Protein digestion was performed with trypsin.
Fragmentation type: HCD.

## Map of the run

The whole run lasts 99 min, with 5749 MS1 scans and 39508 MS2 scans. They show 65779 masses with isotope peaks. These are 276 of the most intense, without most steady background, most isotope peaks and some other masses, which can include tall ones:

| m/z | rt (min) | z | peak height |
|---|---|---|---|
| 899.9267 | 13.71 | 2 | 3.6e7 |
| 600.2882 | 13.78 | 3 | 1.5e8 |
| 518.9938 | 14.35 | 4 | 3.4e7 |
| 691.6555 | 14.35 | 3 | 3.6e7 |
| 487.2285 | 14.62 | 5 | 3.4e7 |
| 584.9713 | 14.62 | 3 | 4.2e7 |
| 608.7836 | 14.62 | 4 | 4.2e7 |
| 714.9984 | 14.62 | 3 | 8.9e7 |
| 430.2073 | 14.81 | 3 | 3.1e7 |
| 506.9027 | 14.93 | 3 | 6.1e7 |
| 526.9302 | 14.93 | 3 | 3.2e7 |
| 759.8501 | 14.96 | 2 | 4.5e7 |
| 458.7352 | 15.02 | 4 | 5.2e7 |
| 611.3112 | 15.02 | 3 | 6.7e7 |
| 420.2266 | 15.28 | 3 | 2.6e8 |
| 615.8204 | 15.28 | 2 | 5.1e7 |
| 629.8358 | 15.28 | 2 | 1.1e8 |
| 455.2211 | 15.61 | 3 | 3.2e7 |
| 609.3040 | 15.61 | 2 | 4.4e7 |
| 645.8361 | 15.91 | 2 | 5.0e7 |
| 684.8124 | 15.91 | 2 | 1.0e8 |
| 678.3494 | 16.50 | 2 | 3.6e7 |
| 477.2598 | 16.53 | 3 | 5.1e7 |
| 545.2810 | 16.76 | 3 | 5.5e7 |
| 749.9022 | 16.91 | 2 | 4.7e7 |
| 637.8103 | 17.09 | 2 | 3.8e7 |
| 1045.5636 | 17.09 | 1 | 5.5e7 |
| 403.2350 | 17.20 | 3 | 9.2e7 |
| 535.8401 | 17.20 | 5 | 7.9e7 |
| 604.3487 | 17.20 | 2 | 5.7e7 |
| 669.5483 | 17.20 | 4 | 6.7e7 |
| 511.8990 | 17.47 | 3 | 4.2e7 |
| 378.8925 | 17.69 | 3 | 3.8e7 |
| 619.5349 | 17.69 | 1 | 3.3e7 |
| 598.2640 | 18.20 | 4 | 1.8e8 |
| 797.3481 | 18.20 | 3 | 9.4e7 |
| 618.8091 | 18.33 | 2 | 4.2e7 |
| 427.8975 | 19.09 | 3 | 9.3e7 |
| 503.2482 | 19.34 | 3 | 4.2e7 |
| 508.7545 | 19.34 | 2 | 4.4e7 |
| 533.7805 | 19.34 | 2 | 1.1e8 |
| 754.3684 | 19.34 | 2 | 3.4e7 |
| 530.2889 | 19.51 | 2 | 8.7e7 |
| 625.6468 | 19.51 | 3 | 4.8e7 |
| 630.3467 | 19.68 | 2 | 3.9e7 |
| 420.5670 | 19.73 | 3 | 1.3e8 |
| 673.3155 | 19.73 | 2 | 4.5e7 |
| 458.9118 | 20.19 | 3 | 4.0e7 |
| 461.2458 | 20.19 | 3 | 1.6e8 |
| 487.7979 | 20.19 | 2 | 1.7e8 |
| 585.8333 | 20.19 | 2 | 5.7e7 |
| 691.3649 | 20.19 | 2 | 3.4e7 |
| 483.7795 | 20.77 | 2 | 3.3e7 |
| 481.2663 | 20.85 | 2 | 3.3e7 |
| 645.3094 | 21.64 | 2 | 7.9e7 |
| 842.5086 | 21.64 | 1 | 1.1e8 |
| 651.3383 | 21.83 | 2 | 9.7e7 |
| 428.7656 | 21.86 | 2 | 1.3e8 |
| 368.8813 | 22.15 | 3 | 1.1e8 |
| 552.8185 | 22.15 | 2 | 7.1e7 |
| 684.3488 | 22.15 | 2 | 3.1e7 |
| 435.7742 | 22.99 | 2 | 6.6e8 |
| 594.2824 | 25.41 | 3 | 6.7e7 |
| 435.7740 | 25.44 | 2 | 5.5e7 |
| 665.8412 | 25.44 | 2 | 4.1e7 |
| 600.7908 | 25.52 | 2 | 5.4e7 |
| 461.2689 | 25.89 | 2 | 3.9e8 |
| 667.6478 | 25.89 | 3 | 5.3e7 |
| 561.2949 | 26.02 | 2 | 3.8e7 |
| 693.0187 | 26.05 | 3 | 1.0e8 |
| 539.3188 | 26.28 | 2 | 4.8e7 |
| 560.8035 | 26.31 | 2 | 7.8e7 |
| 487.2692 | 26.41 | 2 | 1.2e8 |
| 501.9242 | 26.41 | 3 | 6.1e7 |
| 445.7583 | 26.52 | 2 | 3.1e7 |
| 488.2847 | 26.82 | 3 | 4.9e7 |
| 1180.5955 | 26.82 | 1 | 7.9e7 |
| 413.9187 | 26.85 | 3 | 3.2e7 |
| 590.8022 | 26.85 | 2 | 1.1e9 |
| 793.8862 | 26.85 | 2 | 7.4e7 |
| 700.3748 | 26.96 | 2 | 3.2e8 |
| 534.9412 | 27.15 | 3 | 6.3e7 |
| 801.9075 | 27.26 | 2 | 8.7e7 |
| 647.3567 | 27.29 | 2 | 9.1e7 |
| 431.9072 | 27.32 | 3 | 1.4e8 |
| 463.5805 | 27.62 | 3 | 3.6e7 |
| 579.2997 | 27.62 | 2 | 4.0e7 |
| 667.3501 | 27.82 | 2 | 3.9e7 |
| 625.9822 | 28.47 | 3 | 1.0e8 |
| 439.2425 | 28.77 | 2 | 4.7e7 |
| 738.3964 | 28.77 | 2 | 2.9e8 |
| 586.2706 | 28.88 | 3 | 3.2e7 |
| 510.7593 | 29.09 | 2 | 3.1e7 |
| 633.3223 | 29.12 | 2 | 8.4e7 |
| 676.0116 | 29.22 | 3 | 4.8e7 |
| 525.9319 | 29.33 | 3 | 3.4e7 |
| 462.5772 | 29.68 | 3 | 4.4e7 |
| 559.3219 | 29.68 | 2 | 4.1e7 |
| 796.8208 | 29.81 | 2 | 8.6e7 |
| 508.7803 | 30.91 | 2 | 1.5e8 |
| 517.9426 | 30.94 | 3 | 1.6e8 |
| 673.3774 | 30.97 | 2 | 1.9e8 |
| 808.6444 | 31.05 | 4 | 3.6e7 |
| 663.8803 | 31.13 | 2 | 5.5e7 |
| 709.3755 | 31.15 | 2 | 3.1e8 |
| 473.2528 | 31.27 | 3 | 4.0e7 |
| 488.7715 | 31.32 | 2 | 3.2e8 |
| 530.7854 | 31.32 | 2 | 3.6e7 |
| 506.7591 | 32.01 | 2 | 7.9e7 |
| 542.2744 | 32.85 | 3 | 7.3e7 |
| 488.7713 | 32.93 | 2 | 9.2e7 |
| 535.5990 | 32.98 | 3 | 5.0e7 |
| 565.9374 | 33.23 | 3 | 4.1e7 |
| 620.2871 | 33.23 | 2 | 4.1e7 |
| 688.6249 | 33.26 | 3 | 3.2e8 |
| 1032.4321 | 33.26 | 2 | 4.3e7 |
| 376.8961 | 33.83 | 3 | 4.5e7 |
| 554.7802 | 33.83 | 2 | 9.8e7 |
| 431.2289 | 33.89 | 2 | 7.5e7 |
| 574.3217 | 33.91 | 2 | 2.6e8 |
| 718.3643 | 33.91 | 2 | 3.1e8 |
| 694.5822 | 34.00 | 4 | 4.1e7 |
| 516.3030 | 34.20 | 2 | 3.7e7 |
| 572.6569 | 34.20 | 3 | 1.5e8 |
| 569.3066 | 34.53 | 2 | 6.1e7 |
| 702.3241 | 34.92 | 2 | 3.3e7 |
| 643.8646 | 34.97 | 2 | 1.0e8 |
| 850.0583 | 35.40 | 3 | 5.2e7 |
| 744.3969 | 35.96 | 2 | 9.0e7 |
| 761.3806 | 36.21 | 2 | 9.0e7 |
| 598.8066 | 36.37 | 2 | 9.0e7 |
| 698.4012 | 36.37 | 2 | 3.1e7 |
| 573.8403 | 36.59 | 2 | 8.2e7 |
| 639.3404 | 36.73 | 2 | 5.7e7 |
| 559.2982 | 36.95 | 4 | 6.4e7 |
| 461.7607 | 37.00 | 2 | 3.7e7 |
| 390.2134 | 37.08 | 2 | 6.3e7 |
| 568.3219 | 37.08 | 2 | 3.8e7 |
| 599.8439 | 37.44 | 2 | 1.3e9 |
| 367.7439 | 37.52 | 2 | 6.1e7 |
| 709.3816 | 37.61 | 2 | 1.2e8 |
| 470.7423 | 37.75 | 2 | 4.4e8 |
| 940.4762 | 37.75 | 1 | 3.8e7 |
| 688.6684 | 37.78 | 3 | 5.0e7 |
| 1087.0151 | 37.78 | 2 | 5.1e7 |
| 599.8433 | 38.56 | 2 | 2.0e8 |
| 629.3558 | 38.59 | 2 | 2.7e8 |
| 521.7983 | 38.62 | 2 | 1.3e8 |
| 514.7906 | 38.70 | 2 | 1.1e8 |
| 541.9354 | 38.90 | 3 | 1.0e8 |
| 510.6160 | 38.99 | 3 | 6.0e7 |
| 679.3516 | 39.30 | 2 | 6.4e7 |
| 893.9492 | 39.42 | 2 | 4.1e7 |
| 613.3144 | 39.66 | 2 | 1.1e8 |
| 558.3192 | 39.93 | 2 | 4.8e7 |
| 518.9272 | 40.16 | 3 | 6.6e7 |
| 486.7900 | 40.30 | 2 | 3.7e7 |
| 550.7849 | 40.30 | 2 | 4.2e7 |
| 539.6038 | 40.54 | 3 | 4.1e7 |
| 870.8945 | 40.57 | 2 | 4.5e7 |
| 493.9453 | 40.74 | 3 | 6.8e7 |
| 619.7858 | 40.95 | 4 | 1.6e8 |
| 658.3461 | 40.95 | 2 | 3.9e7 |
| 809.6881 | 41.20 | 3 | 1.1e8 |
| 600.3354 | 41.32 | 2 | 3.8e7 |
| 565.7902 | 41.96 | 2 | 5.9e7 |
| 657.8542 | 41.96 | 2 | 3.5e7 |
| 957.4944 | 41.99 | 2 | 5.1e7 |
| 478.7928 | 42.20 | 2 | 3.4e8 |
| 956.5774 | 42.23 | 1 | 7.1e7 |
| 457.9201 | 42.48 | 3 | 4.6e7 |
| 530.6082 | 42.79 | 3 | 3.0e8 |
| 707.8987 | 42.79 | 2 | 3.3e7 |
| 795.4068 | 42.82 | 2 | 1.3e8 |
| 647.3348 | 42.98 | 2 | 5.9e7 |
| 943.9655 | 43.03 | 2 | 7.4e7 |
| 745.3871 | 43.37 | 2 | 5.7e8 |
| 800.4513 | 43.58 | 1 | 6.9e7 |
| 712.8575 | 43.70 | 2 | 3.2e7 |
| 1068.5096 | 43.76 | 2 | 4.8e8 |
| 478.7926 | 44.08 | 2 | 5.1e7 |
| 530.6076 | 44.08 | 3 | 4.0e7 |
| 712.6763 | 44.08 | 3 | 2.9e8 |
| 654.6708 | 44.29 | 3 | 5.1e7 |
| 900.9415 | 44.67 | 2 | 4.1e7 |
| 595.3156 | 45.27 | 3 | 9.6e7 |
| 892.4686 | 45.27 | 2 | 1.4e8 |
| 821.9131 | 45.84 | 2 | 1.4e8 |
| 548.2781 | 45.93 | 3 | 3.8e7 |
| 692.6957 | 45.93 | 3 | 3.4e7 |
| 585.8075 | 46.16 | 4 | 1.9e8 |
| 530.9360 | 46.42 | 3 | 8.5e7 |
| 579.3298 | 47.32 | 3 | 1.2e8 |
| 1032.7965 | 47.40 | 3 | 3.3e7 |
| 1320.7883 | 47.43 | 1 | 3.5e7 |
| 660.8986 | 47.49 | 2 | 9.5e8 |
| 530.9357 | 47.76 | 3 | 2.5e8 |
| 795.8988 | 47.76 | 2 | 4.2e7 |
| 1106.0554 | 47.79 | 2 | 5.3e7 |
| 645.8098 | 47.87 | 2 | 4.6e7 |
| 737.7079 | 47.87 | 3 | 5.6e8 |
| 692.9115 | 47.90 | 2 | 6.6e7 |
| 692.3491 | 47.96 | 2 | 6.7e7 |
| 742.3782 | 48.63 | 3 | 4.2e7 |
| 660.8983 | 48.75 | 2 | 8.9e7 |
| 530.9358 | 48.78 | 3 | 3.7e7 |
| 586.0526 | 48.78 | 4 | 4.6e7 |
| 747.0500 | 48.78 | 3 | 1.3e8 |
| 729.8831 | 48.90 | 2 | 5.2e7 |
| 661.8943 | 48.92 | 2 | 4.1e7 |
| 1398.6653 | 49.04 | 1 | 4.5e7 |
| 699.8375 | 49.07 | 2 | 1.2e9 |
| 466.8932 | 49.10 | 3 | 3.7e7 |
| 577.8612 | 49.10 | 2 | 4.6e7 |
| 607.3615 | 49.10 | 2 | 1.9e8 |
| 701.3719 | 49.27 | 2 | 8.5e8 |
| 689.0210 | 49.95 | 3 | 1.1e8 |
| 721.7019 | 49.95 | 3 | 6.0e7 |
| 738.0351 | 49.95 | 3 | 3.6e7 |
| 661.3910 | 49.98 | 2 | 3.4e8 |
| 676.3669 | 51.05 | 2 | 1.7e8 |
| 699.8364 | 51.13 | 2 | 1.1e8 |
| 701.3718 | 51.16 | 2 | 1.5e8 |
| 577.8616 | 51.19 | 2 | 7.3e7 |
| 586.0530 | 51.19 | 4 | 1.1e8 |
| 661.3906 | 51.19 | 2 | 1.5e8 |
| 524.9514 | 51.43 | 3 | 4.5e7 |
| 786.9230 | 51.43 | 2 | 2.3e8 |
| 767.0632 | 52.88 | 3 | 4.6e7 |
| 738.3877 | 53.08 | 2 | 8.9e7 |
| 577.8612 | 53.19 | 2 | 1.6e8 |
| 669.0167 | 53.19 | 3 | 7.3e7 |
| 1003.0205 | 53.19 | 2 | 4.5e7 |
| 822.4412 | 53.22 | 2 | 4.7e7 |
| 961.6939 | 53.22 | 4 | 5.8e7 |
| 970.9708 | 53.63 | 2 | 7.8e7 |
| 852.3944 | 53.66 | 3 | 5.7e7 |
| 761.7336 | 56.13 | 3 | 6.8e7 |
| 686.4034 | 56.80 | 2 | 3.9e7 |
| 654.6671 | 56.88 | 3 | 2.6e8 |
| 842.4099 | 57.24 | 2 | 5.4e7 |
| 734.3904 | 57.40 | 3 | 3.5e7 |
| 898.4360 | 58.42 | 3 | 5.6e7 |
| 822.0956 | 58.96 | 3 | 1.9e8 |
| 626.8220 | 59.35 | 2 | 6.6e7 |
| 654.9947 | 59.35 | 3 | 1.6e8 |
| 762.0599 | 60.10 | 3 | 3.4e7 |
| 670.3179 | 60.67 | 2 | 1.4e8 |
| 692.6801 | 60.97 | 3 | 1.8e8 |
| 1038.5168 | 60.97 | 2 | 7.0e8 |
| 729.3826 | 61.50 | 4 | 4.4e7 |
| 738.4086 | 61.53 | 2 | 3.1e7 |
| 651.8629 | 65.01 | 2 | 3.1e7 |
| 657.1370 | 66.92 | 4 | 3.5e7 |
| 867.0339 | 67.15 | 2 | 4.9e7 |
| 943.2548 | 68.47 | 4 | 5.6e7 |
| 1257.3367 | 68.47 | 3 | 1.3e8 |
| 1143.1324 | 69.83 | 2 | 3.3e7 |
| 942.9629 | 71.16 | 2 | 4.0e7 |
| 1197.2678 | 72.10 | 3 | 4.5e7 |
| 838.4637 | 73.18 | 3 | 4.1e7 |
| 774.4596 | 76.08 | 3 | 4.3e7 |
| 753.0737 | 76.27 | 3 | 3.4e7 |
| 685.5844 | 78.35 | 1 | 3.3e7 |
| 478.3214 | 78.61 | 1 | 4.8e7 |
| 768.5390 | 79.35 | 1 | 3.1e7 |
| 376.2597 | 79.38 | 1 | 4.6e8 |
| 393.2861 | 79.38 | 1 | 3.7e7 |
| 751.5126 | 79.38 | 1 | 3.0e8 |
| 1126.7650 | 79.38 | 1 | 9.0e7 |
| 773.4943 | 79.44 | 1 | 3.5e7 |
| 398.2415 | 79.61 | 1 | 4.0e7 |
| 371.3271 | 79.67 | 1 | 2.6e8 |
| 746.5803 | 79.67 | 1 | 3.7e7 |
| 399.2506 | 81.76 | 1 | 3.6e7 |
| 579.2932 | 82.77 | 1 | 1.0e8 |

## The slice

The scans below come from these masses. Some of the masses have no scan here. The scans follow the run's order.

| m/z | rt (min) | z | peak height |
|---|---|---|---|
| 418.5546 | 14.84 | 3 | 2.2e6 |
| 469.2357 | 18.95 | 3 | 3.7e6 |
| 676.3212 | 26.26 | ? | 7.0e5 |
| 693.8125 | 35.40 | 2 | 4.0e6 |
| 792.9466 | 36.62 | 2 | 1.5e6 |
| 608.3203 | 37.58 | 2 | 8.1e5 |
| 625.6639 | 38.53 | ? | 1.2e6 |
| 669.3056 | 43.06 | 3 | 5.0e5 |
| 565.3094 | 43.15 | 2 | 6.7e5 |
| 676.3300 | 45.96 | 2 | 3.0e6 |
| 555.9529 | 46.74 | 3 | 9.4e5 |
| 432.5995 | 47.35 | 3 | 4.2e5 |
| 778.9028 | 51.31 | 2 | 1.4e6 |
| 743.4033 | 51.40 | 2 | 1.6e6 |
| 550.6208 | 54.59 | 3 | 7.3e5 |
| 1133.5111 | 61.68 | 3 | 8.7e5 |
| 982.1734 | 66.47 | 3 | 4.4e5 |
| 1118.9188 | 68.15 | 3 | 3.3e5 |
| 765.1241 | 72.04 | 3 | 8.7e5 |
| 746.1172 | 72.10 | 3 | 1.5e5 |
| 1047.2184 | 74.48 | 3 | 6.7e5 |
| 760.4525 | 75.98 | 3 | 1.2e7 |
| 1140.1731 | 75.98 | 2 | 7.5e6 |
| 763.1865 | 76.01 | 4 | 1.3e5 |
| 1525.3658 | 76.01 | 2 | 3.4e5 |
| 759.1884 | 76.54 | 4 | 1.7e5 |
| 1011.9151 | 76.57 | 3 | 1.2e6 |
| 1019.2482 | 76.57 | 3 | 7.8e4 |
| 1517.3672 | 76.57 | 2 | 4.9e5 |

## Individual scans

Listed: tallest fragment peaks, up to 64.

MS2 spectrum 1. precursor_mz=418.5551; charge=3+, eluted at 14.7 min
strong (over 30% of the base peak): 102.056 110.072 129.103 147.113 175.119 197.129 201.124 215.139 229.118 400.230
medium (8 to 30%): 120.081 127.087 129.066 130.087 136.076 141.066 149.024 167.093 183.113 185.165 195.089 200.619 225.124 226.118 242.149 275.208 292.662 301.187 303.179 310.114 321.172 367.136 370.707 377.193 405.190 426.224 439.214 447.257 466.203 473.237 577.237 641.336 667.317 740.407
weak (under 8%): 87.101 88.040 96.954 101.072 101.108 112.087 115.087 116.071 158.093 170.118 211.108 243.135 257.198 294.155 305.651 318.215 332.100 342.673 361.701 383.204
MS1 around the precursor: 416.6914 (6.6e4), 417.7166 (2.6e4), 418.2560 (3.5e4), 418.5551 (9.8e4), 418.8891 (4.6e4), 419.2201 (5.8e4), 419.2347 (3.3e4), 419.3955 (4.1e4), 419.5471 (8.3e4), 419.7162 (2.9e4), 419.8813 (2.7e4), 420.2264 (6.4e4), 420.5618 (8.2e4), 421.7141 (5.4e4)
Suggested sequence: unassigned

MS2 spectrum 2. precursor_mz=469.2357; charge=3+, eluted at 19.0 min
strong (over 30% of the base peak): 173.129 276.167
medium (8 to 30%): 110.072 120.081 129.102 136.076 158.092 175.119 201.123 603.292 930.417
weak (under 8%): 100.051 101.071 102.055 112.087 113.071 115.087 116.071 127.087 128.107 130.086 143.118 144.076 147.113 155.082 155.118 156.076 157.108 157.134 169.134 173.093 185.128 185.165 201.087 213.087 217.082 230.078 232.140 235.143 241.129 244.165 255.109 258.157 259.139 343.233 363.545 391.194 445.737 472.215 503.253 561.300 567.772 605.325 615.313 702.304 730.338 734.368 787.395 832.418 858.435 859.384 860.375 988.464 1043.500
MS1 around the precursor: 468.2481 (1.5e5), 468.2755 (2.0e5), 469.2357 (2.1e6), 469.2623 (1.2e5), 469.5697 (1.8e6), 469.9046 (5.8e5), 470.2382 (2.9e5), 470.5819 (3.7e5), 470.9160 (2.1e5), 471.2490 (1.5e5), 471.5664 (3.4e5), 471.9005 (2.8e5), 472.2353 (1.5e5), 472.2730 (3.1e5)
Suggested sequence: SLAEDRETLDTR, 99%
Identified fragments: 102.06 (imm(E)) | 112.09 (imm(R-NH3)) | 157.11 (y(1)-H2O+) | 157.13 (int LA-CO) | 158.09 (y(1)-NH3+) | 173.09 (int AE-CO) | 173.13 (a(2)+) | 175.12 (y(1)+) | 185.13 (int LA) | 201.09 (int AE) | 201.12 (b(2)+) | 217.08 (int DT) | 244.17 (a(3)+) | 258.16 (y(2)-H2O+) | 259.14 (y(2)-NH3+) | 276.17 (y(2)+) | 391.19 (y(3)+) | 445.74 (y(7)++) | 472.22 (int AEDR) | 503.25 (y(8)++) | 567.77 (y(9)++) | 603.29 (y(10)++) | 605.33 (y(5)+) | 734.37 (y(6)+) | 988.46 (y(8)-NH3+)

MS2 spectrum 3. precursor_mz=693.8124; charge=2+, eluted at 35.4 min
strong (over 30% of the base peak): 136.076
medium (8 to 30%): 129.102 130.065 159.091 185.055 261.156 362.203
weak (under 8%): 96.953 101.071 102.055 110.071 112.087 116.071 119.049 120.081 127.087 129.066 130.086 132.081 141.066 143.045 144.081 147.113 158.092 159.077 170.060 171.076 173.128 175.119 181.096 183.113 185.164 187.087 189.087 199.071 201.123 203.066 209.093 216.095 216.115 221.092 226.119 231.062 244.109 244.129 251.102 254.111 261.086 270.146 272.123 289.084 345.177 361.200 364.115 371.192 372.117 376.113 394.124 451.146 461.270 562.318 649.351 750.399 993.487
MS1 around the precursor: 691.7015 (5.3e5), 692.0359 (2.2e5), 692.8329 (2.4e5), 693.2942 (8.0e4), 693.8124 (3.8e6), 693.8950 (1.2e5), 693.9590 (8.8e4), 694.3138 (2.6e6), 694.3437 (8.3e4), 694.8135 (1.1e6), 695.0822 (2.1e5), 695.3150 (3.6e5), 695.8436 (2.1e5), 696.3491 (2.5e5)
Suggested sequence: DDYGWTSTVTNK, 99%
Identified fragments: 129.10 (y(1)-H2O+) | 130.09 (y(1)-NH3+) | 136.08 (imm(Y)) | 147.11 (y(1)+) | 159.09 (imm(W)) | 171.08 (int TS-H2O) | 173.13 (int TV-CO) | 183.11 (int TV-H2O) | 189.09 (int TS) | 201.12 (int TV) | 203.07 (a(2)+) | 221.09 (int YG) | 231.06 (b(2)+) | 244.11 (int GW) | 244.13 (y(2)-NH3+) | 261.16 (y(2)+) | 345.18 (y(3)-NH3+) | 362.20 (y(3)+) | 376.11 (b(3)-H2O+) | 394.12 (b(3)+) | 451.15 (b(4)+) | 461.27 (y(4)+) | 562.32 (y(5)+) | 649.35 (y(6)+) | 750.40 (y(7)+)

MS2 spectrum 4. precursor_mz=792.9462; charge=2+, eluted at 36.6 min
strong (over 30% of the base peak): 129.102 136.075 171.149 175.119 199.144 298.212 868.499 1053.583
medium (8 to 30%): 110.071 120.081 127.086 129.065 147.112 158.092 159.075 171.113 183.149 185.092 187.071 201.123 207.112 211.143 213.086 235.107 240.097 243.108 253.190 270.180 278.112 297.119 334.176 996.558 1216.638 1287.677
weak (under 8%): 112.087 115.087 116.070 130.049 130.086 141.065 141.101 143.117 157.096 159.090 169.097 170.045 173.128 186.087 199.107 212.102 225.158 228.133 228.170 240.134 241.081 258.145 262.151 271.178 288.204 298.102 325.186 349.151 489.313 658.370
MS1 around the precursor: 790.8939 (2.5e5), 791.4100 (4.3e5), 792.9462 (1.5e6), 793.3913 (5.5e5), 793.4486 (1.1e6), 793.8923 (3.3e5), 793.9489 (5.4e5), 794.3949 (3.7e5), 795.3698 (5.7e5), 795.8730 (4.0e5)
Suggested sequence: VVVAYGGAPINQQLR, 99%
Identified fragments: 112.09 (imm(R-NH3)) | 129.07 (int GA) | 136.08 (imm(Y)) | 141.10 (int AP-CO) | 143.12 (int VA-CO) | 158.09 (y(1)-NH3+) | 169.10 (int AP) | 171.11 (int VA) | 171.15 (a(2)+) | 175.12 (y(1)+) | 183.15 (int PI-CO) | 186.09 (int GGA) | 199.14 (b(2)+) | 207.11 (int AY-CO) | 211.14 (int PI) | 228.13 (int IN) | 235.11 (int AY) | 243.11 (int NQ) | 270.18 (int VVA) | 271.18 (y(2)-NH3+) | 278.11 (int YGG) | 288.20 (y(2)+) | 298.21 (b(3)+) | 325.19 (int PIN) | 334.18 (int VAY) | 349.15 (int AYGG) | 868.50 (y(7)+) | 996.56 (y(9)+) | 1053.58 (y(10)+) | 1216.64 (y(11)+) | 1287.68 (y(12)+)

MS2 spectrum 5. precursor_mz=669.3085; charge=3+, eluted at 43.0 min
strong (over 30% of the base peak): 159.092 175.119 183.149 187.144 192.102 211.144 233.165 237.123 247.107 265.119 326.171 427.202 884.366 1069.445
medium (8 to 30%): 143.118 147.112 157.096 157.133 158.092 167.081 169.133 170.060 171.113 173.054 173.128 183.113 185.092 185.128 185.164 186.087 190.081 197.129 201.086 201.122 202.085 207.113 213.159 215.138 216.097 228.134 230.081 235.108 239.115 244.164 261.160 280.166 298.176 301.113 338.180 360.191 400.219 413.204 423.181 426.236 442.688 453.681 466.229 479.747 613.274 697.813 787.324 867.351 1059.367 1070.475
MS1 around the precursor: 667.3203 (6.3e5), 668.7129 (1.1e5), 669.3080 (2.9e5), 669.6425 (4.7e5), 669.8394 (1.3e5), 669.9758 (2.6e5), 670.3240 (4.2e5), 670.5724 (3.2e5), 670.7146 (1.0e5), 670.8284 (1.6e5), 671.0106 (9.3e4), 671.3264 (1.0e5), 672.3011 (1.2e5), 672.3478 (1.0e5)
Suggested sequence: YTIFSPLDGQPC[Propionamide]ADHDR, 70%
Identified fragments: 158.09 (y(1)-NH3+) | 175.12 (y(1)+) | 237.12 (a(2)+) | 247.11 (b(2)-H2O+) | 265.12 (b(2)+) | 280.17 (int SPL-H2O) | 298.18 (int SPL) | 301.11 (int DGQ) | 326.17 (int PLD) | 360.19 (b(3)-H2O+) | 413.20 (int SPLD) | 427.20 (y(3)+) | 442.69 (y(7)++) | 613.27 (y(5)+) | 697.81 (y(12)++) | 787.32 (y(6)+) | 867.35 (y(7)-NH3+) | 884.37 (y(7)+) | 1069.45 (y(9)+)

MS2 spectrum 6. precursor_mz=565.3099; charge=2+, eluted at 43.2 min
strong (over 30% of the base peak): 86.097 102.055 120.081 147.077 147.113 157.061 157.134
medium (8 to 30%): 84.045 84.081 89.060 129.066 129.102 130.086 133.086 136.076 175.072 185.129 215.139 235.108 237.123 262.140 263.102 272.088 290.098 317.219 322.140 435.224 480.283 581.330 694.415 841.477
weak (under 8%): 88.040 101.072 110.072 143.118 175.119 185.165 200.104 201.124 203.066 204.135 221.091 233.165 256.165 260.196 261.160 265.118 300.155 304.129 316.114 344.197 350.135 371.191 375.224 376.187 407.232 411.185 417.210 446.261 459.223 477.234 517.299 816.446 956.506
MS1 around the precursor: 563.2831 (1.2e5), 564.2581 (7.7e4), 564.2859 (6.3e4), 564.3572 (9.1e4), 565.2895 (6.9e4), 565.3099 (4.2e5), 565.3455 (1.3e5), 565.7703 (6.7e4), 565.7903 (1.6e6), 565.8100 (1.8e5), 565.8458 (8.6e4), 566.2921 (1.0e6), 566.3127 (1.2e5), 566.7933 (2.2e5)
Suggested sequence: ALEDAIAAIDK, 99%
Identified fragments: 84.05 (imm(E-H2O)) | 84.08 (imm(K-NH3)) | 86.10 (imm(L/I)) | 88.04 (imm(D)) | 102.06 (imm(E)) | 129.10 (y(1)-H2O+) | 130.09 (y(1)-NH3+) | 147.11 (y(1)+) | 157.13 (a(2)+) | 185.13 (b(2)+) | 256.17 (int AIA) | 262.14 (y(2)+) | 300.16 (int DAI) | 316.11 (int EDA) | 371.19 (int DAIA) | 375.22 (y(3)+) | 411.19 (b(4)-H2O+) | 446.26 (y(4)+) | 517.30 (y(5)+) | 816.45 (y(8)+)
Looks chimeric with: SSDFLTYGLK/2 at m/z 565.79, with 175.07 (b(2)+) | 260.20 (y(2)+) | 290.10 (b(3)+) | 317.22 (y(3)+) | 480.28 (y(4)+) | 581.33 (y(5)+) | 694.42 (y(6)+) | 841.48 (y(7)+) | 956.51 (y(8)+)

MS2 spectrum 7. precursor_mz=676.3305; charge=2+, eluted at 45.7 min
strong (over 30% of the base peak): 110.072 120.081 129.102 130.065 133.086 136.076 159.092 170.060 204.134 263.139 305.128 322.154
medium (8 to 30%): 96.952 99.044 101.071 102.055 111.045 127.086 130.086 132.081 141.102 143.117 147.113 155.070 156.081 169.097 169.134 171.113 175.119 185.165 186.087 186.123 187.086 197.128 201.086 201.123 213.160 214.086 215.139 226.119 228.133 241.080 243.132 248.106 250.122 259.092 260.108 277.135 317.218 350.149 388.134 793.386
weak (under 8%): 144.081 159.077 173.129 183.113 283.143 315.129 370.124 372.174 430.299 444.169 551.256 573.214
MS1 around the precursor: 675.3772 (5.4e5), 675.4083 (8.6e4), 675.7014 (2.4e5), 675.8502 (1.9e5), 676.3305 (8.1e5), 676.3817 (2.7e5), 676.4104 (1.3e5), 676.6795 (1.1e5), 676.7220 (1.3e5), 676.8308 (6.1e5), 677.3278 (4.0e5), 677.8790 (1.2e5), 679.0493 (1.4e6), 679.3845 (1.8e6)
Suggested sequence: WYNAEEEILGK, 99%
Identified fragments: 102.06 (imm(E)) | 129.10 (y(1)-H2O+) | 130.09 (y(1)-NH3+) | 136.08 (imm(Y)) | 147.11 (y(1)+) | 159.09 (imm(W)) | 186.12 (y(2)-H2O+) | 204.13 (y(2)+) | 315.13 (int NAE) | 317.22 (y(3)+) | 322.15 (a(2)+) | 350.15 (b(2)+) | 370.12 (int EEE-H2O) | 372.17 (int EEI) | 388.13 (int EEE) | 430.30 (y(4)+) | 444.17 (int NAEE)

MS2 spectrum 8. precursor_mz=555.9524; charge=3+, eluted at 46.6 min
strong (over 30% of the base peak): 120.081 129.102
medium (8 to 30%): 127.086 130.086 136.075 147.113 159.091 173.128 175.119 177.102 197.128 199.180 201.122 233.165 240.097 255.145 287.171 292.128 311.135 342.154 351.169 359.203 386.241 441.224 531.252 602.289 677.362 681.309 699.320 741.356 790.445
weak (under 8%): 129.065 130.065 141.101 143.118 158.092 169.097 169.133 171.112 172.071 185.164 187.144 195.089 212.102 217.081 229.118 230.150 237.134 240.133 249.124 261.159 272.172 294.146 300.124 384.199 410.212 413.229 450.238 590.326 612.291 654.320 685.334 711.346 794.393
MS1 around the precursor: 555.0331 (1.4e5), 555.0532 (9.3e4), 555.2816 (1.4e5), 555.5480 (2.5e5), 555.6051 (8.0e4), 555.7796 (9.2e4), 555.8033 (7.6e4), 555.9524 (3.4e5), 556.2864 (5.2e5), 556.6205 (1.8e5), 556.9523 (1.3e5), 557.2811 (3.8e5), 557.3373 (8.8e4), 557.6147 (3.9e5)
Suggested sequence: FGHVGNSILSGFVGM[Oxidation]K, 99%
Identified fragments: 120.08 (imm(F)) | 129.10 (y(1)-H2O+) | 130.09 (y(1)-NH3+) | 147.11 (y(1)+) | 177.10 (a(2)+) | 230.15 (y(2)-CH4SO+) | 287.17 (y(3)-CH4SO+) | 292.13 (int SGF) | 294.15 (y(2)+) | 342.15 (b(3)+) | 351.17 (y(3)+) | 386.24 (y(4)-CH4SO+) | 413.23 (a(4)+) | 441.22 (b(4)+) | 450.24 (y(4)+) | 590.33 (y(6)-CH4SO+) | 612.29 (b(6)+) | 654.32 (y(6)+) | 677.36 (y(7)-CH4SO+) | 681.31 (b(7)-H2O+) | 699.32 (b(7)+) | 741.36 (y(7)+) | 790.45 (y(8)-CH4SO+) | 794.39 (b(8)-H2O+)

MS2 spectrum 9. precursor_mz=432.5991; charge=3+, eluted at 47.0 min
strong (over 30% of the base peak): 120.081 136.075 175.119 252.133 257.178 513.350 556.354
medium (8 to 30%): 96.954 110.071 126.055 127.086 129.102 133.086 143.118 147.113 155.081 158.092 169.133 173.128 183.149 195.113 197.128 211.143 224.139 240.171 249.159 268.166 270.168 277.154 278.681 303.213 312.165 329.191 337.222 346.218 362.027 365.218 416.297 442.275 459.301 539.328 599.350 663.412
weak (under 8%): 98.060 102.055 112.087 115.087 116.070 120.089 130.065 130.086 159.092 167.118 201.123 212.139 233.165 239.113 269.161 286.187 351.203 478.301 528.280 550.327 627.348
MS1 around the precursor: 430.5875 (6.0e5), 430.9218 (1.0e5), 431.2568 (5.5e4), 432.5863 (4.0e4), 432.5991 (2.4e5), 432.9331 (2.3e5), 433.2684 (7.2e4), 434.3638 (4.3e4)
Suggested sequence: IYVPPGIPLK[Carbamyl]R, 90%
Identified fragments: 112.09 (imm(R-NH3)) | 136.08 (imm(Y)) | 158.09 (y(1)-NH3+) | 175.12 (y(1)+) | 249.16 (a(2)+) | 252.13 (int PPG) | 268.17 (int PGI) | 270.17 (y(4)-NH3++) | 277.15 (b(2)+) | 278.68 (y(4)++) | 329.19 (y(2)-NH3+) | 346.22 (y(2)+) | 351.20 (int VPPG) | 365.22 (int PPGI) | 442.28 (y(3)-NH3+) | 459.30 (y(3)+) | 478.30 (int PGIPL) | 539.33 (y(4)-NH3+) | 556.35 (y(4)+) | 599.35 (a(6)+) | 627.35 (b(6)+)

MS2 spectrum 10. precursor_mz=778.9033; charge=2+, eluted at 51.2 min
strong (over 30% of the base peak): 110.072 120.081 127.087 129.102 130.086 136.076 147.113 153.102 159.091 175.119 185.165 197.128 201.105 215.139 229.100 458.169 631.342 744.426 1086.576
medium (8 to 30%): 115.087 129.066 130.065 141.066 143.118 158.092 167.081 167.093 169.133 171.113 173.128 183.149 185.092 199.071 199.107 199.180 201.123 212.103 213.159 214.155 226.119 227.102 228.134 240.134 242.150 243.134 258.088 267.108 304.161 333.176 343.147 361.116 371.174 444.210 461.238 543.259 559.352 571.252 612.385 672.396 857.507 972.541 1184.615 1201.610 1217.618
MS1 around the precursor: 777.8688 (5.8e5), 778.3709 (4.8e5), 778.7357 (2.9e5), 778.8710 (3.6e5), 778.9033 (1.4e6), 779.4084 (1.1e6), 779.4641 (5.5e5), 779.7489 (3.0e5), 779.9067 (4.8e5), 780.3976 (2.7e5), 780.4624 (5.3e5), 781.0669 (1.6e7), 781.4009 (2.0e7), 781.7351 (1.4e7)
Suggested sequence: EIPMNDLIGLQGEK, 99%
Identified fragments: 129.10 (y(1)-H2O+) | 130.09 (y(1)-NH3+) | 147.11 (y(1)+) | 215.14 (a(2)+) | 243.13 (b(2)+) | 333.18 (y(3)+) | 361.12 (int MND) | 444.21 (y(4)-NH3+) | 458.17 (int PMND) | 461.24 (y(4)+) | 571.25 (int PMNDL) | 631.34 (y(6)+) | 744.43 (y(7)+) | 857.51 (y(8)+) | 972.54 (y(9)+) | 1086.58 (y(10)+) | 1217.62 (y(11)+)

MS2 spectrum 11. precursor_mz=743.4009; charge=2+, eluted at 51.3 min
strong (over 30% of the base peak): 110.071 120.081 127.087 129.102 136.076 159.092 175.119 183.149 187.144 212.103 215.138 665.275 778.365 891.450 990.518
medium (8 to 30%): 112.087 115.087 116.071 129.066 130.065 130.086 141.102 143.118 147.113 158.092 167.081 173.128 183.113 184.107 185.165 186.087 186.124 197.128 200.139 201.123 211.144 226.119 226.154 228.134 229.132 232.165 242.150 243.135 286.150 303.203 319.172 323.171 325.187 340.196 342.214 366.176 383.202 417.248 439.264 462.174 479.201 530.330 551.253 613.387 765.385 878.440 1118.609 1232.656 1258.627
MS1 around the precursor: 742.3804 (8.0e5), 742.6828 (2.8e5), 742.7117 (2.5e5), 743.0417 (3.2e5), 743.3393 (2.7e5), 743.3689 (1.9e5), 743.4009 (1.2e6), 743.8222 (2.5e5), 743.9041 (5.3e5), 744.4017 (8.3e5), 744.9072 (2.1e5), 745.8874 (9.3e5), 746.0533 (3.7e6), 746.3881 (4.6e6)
Suggested sequence: LPNK[Carbamyl]VLLWC[Carbamidomethyl]GSR, 80% / [Carbamyl]-LPNKVLLWC[Carbamidomethyl]GSR, 5%
Positional isomers that this scan does not fully resolve.
Identified fragments, taking the likeliest candidate: 112.09 (imm(R-NH3)) | 158.09 (y(1)-NH3+) | 159.09 (imm(W)) | 175.12 (y(1)+) | 183.15 (a(2)+) | 211.14 (b(2)+) | 319.17 (y(3)+) | 325.19 (b(3)+) | 383.20 (int PNK[Carbamyl]) | 462.17 (y(4)-NH3+) | 479.20 (y(4)+) | 665.28 (y(5)+) | 778.37 (y(6)+) | 891.45 (y(7)+) | 990.52 (y(8)+) | 1258.63 (y(10)-NH3+)

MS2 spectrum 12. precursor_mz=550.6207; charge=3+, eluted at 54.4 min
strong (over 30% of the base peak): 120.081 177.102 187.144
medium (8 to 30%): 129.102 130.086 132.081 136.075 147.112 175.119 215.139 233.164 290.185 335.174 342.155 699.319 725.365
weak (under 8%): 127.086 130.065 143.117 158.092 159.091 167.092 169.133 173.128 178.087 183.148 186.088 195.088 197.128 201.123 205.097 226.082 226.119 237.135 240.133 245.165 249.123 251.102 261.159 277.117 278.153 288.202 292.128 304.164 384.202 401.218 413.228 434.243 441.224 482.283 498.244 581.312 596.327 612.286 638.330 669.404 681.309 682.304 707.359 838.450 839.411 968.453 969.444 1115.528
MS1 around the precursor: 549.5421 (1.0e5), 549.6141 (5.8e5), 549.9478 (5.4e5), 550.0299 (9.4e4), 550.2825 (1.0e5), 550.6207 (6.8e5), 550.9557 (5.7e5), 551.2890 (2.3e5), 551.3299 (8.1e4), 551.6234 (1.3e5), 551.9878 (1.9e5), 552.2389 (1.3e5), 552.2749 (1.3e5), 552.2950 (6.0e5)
Compared with scan 8, this peptide measures about 16.00 Da lighter. The peaks in common include scan 8's b(3)+, b(4)+, b(6)+, b(7)+ and y(1)+. Shifted by that mass: that scan's y(2)+ to 278.15, y(3)+ to 335.17, y(4)+ to 434.24, y(6)+ to 638.33, y(7)+ to 725.37.
Suggested sequence: FGHVGNSILSGFVGMK, 99%
Identified fragments: 120.08 (imm(F)) | 129.10 (y(1)-H2O+) | 130.09 (y(1)-NH3+) | 147.11 (y(1)+) | 167.09 (int GH-CO) | 173.13 (int SI-CO) | 177.10 (a(2)+) | 195.09 (int GH) | 201.12 (int SI) | 205.10 (b(2)+) | 237.14 (int HV) | 278.15 (y(2)+) | 292.13 (int SGF) | 304.16 (int GFV) | 335.17 (y(3)+) | 342.16 (b(3)+) | 413.23 (a(4)+) | 434.24 (y(4)+) | 441.22 (b(4)+) | 498.24 (b(5)+) | 581.31 (y(5)+) | 612.29 (b(6)+) | 638.33 (y(6)+) | 681.31 (b(7)-H2O+) | 699.32 (b(7)+) | 707.36 (y(7)-H2O+) | 725.37 (y(7)+) | 838.45 (y(8)+)

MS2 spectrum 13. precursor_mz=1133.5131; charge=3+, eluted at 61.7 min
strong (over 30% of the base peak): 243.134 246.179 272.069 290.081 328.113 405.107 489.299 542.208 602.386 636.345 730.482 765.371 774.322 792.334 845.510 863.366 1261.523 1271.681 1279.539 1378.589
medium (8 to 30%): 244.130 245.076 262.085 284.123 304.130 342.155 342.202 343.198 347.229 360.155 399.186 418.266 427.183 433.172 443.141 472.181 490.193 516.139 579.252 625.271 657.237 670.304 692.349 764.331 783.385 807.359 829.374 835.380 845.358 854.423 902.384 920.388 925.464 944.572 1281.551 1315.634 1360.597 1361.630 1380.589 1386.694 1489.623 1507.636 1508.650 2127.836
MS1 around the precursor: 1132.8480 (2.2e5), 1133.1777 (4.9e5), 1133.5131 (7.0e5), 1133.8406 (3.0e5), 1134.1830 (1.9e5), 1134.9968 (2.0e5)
Suggested sequence: EGYTGFHAGPFDVEC[Carbamidomethyl]EDVDPDDVDKLAATVK picked at isotope +2, 99%
Identified fragments: 244.13 (int DK) | 245.08 (int ED) | 246.18 (y(2)+) | 262.09 (int EC[Carbamidomethyl]-CO) | 272.07 (int EC[Carbamidomethyl]-H2O) | 290.08 (int EC[Carbamidomethyl]) | 328.11 (int DPD) | 342.16 (int GFH) | 343.20 (int VDK) | 347.23 (y(3)+) | 360.16 (int PFD) | 405.11 (int C[Carbamidomethyl]ED) | 418.27 (y(4)+) | 427.18 (int DVDP) | 433.17 (b(4)-H2O+) | 443.14 (int DPDD) | 489.30 (y(5)+) | 490.19 (b(5)-H2O+) | 542.21 (int PDDVD) | 602.39 (y(6)+) | 636.35 (y(12)++) | 670.30 (int PDDVDK) | 730.48 (y(7)+) | 764.33 (a(7)+) | 774.32 (b(7)-H2O+) | 792.33 (b(7)+) | 845.36 (b(8)-H2O+) | 845.51 (y(8)+) | 863.37 (b(8)+) | 902.38 (b(9)-H2O+) | 920.39 (b(9)+) | 944.57 (y(9)+) | 1261.52 (b(12)-H2O+) | 1271.68 (y(12)+) | 1279.54 (b(12)+) | 1360.60 (b(13)-H2O+) | 1378.59 (b(13)+) | 1386.69 (y(13)+) | 1489.62 (b(14)-H2O+) | 1507.64 (b(14)+) | 1508.65 (b(14)+ isotope)

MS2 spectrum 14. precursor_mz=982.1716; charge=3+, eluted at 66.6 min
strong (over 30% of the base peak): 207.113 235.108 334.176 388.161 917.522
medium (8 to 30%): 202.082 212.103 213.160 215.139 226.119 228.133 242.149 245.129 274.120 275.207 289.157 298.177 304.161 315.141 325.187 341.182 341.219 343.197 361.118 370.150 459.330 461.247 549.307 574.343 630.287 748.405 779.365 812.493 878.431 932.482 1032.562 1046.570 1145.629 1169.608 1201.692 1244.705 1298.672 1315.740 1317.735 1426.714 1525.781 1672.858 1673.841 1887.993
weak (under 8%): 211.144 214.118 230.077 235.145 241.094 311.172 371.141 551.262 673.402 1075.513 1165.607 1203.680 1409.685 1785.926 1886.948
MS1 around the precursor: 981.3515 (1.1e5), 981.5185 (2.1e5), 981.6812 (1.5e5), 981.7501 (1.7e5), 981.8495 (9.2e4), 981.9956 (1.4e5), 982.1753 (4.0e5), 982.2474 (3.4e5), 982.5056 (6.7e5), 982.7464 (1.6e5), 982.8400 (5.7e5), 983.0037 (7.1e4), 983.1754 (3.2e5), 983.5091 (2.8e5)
Suggested sequence: unassigned

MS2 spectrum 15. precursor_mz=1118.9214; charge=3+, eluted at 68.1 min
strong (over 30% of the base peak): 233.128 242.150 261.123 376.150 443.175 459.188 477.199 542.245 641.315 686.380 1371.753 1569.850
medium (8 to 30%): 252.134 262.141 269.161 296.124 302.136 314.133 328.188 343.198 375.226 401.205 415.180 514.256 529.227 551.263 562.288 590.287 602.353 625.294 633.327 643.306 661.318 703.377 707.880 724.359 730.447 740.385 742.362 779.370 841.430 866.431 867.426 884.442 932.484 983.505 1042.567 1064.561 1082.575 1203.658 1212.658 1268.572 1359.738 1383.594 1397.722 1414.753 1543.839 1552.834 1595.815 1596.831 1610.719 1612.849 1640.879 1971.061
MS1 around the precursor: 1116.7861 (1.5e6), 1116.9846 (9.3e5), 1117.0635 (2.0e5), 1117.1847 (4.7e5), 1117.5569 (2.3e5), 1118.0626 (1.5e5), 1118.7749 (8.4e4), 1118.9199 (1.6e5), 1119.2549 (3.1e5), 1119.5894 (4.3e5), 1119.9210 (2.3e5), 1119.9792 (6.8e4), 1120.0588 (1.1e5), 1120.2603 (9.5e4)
Suggested sequence: no peptide assigned

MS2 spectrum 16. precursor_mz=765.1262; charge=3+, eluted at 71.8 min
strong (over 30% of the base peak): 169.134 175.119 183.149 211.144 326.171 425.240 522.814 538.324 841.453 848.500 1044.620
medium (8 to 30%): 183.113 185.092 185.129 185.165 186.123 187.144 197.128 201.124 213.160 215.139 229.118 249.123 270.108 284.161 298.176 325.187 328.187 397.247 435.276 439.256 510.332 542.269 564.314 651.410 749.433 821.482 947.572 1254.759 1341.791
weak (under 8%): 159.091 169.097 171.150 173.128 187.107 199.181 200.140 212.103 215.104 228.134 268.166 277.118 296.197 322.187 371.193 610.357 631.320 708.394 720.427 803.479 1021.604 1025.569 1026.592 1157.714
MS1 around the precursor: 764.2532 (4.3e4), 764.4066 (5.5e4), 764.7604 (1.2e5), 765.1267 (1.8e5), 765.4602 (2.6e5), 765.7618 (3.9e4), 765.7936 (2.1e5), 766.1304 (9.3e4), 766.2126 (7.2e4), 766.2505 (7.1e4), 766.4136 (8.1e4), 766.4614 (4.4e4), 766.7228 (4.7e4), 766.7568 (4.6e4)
Suggested sequence: LPLDVISTLSPLPVVK[Carbamidomethyl]EIFR, 35% / LPLDVISTISPLPVVK[Carbamidomethyl]EIFR, 35%
Leucine and isoleucine cannot be told apart here.
Identified fragments, taking the likeliest candidate: 169.13 (int PV-CO) | 173.13 (int IS-CO) | 175.12 (y(1)+) | 183.11 (int IS-H2O) | 183.15 (a(2)+) | 185.09 (int SP) | 185.17 (int VI-CO) | 187.11 (int DV-CO) | 187.14 (int TL-CO) | 197.13 (int PV) | 201.12 (int IS) | 211.14 (b(2)+) | 213.16 (int VI) | 215.10 (int DV) | 215.14 (int TL) | 229.12 (int LD) | 296.20 (int PVV) | 298.18 (int LSP) | 322.19 (y(2)+) | 326.17 (int PLD) | 328.19 (int LDV) | 425.24 (int PLDV) | 435.28 (y(3)+) | 439.26 (b(4)+) | 510.33 (a(5)+) | 522.81 (y(8)++) | 538.32 (b(5)+) | 564.31 (y(4)+) | 610.36 (int PVVK[Carbamidomethyl]E) | 651.41 (b(6)+) | 720.43 (b(7)-H2O+) | 749.43 (y(5)+) | 821.48 (b(8)-H2O+) | 848.50 (y(6)+) | 947.57 (y(7)+) | 1044.62 (y(8)+) | 1157.71 (y(9)+) | 1254.76 (y(10)+) | 1341.79 (y(11)+)

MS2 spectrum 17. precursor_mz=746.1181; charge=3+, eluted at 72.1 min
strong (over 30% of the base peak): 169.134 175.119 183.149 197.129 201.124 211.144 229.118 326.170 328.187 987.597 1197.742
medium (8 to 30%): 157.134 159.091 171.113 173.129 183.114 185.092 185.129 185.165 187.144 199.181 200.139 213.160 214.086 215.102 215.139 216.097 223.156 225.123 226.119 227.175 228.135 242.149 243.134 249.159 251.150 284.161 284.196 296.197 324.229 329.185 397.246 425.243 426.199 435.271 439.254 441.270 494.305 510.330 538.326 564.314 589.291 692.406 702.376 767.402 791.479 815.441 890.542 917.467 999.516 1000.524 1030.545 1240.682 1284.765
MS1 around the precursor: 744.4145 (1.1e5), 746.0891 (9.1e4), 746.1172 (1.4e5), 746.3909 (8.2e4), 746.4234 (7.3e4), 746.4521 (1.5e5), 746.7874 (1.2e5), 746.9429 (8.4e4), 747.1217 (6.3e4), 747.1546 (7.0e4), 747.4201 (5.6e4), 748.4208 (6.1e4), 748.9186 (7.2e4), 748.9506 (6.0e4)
Suggested sequence: LPLDVISTLSPLPVVKEIFR, 50% / LPLDVISTISPLPVVKEIFR, 50%
Leucine and isoleucine cannot be told apart here.
Identified fragments, taking the likeliest candidate: 175.12 (y(1)+) | 183.15 (a(2)+) | 211.14 (b(2)+) | 296.20 (int PVV) | 324.23 (b(3)+) | 326.17 (int PLD) | 328.19 (int LDV) | 435.27 (y(3)+) | 439.25 (b(4)+) | 441.27 (int LDVI) | 494.31 (y(8)++) | 510.33 (a(5)+) | 538.33 (b(5)+) | 564.31 (y(4)+) | 692.41 (y(5)+) | 791.48 (y(6)+) | 890.54 (y(7)+) | 987.60 (y(8)+) | 1197.74 (y(10)+) | 1284.77 (y(11)+)

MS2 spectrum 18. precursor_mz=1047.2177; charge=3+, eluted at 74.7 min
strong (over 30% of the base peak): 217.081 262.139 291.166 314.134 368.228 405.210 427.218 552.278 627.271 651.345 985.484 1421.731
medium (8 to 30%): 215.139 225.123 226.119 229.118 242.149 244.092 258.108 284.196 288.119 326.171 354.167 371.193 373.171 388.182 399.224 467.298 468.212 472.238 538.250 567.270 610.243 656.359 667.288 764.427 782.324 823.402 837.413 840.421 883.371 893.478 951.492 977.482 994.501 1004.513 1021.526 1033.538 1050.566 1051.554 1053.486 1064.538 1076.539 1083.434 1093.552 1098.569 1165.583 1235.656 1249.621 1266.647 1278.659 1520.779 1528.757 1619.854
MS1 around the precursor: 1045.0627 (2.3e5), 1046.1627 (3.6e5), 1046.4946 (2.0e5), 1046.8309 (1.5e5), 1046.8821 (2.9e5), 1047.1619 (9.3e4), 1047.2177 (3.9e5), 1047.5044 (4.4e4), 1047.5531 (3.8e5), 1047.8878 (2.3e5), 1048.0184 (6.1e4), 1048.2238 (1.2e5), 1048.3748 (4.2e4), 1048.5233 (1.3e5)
Suggested sequence: SEPIPKVN[Deamidated]DQPVKVVVADNIDDIVFNSGK picked at isotope +2, 40% / SEPIPKVNDQPVKVVVADN[Deamidated]IDDIVFNSGK picked at isotope +2, 40% / SEPIPKVNDQ[Deamidated]PVKVVVADNIDDIVFNSGK picked at isotope +2, 10%
Identified fragments, taking the likeliest candidate: 217.08 (b(2)+) | 291.17 (y(3)+) | 314.13 (b(3)+) | 388.18 (y(4)-NH3+) | 399.22 (a(4)+) | 405.21 (y(4)+) | 427.22 (b(4)+) | 552.28 (y(5)+) | 651.35 (y(6)+) | 764.43 (y(7)+)

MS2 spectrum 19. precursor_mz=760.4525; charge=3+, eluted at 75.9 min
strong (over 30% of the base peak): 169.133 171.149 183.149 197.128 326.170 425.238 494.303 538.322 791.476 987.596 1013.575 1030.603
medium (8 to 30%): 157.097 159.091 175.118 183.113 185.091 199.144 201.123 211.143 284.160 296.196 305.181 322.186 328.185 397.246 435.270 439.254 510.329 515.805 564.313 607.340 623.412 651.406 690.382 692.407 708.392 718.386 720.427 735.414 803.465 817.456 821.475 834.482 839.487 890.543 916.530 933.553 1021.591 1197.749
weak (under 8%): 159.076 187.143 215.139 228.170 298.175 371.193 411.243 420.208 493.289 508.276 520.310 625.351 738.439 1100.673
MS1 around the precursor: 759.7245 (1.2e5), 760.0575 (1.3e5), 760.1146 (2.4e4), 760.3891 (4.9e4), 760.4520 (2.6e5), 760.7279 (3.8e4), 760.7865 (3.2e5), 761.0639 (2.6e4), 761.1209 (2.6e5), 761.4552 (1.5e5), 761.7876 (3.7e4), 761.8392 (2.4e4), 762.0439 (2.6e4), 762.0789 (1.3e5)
Suggested sequence: unidentified

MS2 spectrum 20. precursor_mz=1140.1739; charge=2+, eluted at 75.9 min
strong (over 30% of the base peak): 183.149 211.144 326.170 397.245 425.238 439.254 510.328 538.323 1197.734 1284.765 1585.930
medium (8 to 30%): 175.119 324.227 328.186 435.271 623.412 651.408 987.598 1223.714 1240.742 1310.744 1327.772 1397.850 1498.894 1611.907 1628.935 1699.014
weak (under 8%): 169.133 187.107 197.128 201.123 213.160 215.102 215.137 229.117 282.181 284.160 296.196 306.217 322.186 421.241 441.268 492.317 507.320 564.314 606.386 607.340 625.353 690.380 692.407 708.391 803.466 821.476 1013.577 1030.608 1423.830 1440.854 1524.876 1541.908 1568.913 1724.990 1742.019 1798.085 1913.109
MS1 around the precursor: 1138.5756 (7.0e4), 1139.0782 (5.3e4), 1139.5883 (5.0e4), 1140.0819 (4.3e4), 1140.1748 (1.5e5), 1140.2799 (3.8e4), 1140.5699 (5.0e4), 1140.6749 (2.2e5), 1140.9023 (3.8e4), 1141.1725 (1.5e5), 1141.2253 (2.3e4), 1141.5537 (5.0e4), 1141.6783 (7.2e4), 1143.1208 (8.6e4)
Suggested sequence: no reliable match

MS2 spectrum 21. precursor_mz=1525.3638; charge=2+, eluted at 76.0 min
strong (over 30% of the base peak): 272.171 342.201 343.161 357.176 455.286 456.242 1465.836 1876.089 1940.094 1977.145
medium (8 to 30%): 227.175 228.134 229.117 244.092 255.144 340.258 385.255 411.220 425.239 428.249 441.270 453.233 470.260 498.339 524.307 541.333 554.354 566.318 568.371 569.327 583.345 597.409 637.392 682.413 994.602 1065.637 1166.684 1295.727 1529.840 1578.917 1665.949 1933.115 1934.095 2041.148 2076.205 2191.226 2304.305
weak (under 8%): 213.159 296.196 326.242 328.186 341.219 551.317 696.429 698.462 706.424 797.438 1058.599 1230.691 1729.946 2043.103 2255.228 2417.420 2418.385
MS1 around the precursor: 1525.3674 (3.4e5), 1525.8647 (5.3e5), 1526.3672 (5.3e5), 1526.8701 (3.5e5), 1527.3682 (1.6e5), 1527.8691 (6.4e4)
Suggested sequence: VQDLLLLDVTPLSLGLETAGGVM[Oxidation]TVLIPR, 99%
Identified fragments: 228.13 (b(2)+) | 255.14 (y(2)-NH3+) | 272.17 (y(2)+) | 326.24 (int VLI) | 328.19 (int LDV) | 340.26 (int LLL) | 342.20 (int DLL) | 343.16 (b(3)+) | 357.18 (int QDL) | 385.26 (y(3)+) | 428.25 (a(4)+) | 441.27 (int LLDV) | 455.29 (int DLLL) | 456.24 (b(4)+) | 470.26 (int QDLL) | 498.34 (y(4)+) | 541.33 (a(5)+) | 551.32 (b(5)-H2O+) | 569.33 (b(5)+) | 597.41 (y(5)+) | 682.41 (b(6)+) | 698.46 (y(6)+) | 994.60 (y(10)-CH4SO+) | 1058.60 (y(10)+) | 1065.64 (y(11)-CH4SO+) | 1166.68 (y(12)-CH4SO+) | 1230.69 (y(12)+) | 1295.73 (y(13)-CH4SO+) | 1465.84 (y(15)-CH4SO+) | 1529.84 (y(15)+) | 1578.92 (y(16)-CH4SO+) | 1665.95 (y(17)-CH4SO+) | 1729.95 (y(17)+) | 1876.09 (y(19)-CH4SO+) | 1940.09 (y(19)+) | 1977.15 (y(20)-CH4SO+) | 2041.15 (y(20)+) | 2076.21 (y(21)-CH4SO+) | 2191.23 (y(22)-CH4SO+) | 2255.23 (y(22)+) | 2304.31 (y(23)-CH4SO+)

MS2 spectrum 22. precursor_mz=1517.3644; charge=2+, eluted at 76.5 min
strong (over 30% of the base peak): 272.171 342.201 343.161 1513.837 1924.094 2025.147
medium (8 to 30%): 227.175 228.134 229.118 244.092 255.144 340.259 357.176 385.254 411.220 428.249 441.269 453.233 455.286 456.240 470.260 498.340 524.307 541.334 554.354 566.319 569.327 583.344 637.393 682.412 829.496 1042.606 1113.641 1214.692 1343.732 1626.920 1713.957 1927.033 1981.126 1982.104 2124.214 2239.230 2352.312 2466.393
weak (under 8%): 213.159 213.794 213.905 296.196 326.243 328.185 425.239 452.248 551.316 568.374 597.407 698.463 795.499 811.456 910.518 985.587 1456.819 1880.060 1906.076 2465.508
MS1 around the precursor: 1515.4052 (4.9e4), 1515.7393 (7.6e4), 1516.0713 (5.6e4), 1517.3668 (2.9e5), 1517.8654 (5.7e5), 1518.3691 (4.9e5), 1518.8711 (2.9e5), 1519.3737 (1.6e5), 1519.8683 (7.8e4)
Relative to scan 21, the neutral mass is about 16.00 Da lighter. The peaks in common include scan 21's b(4)+, b(5)+, b(6)+, y(2)+, y(3)+, y(4)+, y(5)+ and y(6)+. Shifted by that mass: that scan's y(10)+ to 1042.61, y(12)+ to 1214.69, y(15)+ to 1513.84, y(17)+ to 1713.96, y(19)+ to 1924.09.
Suggested sequence: VQDLLLLDVTPLSLGLETAGGVMTVLIPR, 99%
Identified fragments: 213.16 (int VL) | 227.18 (int LL) | 228.13 (b(2)+) | 229.12 (int DL) | 244.09 (int QD) | 255.14 (y(2)-NH3+) | 272.17 (y(2)+) | 326.24 (int VLI) | 328.19 (int LDV) | 340.26 (int LLL) | 342.20 (int DLL) | 343.16 (b(3)+) | 357.18 (int QDL) | 385.25 (y(3)+) | 428.25 (a(4)+) | 441.27 (int LLDV) | 455.29 (int DLLL) | 456.24 (b(4)+) | 470.26 (int QDLL) | 498.34 (y(4)+) | 541.33 (a(5)+) | 551.32 (b(5)-H2O+) | 569.33 (b(5)+) | 597.41 (y(5)+) | 682.41 (b(6)+) | 698.46 (y(6)+) | 795.50 (b(7)+) | 829.50 (y(7)+) | 910.52 (b(8)+) | 985.59 (y(9)+) | 1042.61 (y(10)+) | 1113.64 (y(11)+) | 1214.69 (y(12)+) | 1343.73 (y(13)+) | 1456.82 (y(14)+) | 1513.84 (y(15)+) | 1626.92 (y(16)+) | 1713.96 (y(17)+) | 1906.08 (y(19)-H2O+) | 1924.09 (y(19)+) | 2025.15 (y(20)+) | 2124.21 (y(21)+) | 2239.23 (y(22)+) | 2352.31 (y(23)+)

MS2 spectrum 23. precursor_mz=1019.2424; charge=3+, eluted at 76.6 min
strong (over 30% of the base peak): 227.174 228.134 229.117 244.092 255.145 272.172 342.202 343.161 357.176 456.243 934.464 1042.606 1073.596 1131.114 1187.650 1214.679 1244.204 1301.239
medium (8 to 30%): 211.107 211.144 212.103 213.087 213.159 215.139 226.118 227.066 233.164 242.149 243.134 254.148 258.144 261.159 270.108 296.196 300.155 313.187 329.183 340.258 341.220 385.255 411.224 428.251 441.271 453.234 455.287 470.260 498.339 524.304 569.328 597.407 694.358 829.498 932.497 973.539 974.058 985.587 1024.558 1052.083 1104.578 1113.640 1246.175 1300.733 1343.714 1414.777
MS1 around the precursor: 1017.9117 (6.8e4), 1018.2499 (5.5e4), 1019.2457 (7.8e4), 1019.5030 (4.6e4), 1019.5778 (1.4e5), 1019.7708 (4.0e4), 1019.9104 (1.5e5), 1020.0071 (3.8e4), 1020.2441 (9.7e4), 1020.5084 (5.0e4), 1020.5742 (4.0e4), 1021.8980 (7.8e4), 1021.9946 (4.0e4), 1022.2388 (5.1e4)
Relative to scan 22, the neutral mass is about 21.99 Da heavier. Recurring here: that scan's y(3)+, y(4)+, y(5)+, y(7)+, y(9)+, y(10)+, y(11)+ and y(12)+.
Suggested sequence: VQDLLLLDVTPLSLGLETAGGVMTVLIPR with a sodium ion in place of a proton (+21.982 Da) (unlocalised), 90%
Identified fragments: 211.11 (b(2)-NH3+) | 211.14 (int PL) | 213.16 (int VL) | 227.17 (int LL) | 228.13 (b(2)+) | 229.12 (int DL) | 244.09 (int QD) | 255.15 (y(2)-NH3+) | 258.14 (int SLG) | 272.17 (y(2)+) | 340.26 (int LLL) | 341.22 (y(6)-NH3++) | 342.20 (int DLL) | 343.16 (b(3)+) | 357.18 (int QDL) | 385.26 (y(3)+) | 428.25 (a(4)+) | 441.27 (int LLDV) | 455.29 (int DLLL) | 456.24 (b(4)+) | 470.26 (int QDLL) | 498.34 (y(4)+) | 569.33 (b(5)+) | 597.41 (y(5)+) | 829.50 (y(7)+) | 973.54 (y(19)++) | 985.59 (y(9)+) | 1042.61 (y(10)+) | 1073.60 (y(21)++) | 1113.64 (y(11)+) | 1131.11 (y(22)++) | 1187.65 (y(23)++) | 1214.68 (y(12)+) | 1244.20 (y(24)++) | 1300.73 (y(25)++) | 1301.24 (y(25)++ isotope) | 1414.78 (y(27)++)

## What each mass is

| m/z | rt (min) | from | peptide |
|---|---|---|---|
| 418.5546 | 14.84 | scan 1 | unlabelled |
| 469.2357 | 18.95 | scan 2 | SLAEDRETLDTR |
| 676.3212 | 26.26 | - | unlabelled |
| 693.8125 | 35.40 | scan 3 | DDYGWTSTVTNK |
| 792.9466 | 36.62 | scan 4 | VVVAYGGAPINQQLR |
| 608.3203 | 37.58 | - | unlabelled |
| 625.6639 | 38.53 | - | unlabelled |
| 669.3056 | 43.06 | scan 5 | YTIFSPLDGQPC[Propionamide]ADHDR (uncertain) |
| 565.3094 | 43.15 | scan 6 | ALEDAIAAIDK |
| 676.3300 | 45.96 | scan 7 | WYNAEEEILGK |
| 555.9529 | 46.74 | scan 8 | FGHVGNSILSGFVGM[Oxidation]K |
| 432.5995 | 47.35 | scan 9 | IYVPPGIPLK[Carbamyl]R |
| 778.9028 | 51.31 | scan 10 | EIPMNDLIGLQGEK |
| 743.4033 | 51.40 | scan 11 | LPNK[Carbamyl]VLLWC[Carbamidomethyl]GSR (site uncertain) |
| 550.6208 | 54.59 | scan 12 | FGHVGNSILSGFVGMK |
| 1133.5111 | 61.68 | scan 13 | EGYTGFHAGPFDVEC[Carbamidomethyl]EDVDPDDVDKLAATVK picked at isotope +2 |
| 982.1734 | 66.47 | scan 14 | unlabelled |
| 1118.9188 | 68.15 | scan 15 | unlabelled |
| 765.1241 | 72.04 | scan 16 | LPLDVISTLSPLPVVK[Carbamidomethyl]EIFR (only a guess) |
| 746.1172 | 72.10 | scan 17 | LPLDVISTLSPLPVVKEIFR (I or L uncertain) |
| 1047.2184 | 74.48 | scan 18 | SEPIPKVN[Deamidated]DQPVKVVVADNIDDIVFNSGK picked at isotope +2 (uncertain) |
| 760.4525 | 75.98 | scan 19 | unlabelled |
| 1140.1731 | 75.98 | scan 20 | unlabelled |
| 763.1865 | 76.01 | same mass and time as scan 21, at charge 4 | VQDLLLLDVTPLSLGLETAGGVM[Oxidation]TVLIPR |
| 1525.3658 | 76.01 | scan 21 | VQDLLLLDVTPLSLGLETAGGVM[Oxidation]TVLIPR |
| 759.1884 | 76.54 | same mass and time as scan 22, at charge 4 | VQDLLLLDVTPLSLGLETAGGVMTVLIPR |
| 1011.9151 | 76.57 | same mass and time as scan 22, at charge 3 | VQDLLLLDVTPLSLGLETAGGVMTVLIPR |
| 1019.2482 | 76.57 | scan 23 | VQDLLLLDVTPLSLGLETAGGVMTVLIPR with a sodium ion in place of a proton (+21.982 Da); the site is not settled |
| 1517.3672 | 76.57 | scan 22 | VQDLLLLDVTPLSLGLETAGGVMTVLIPR |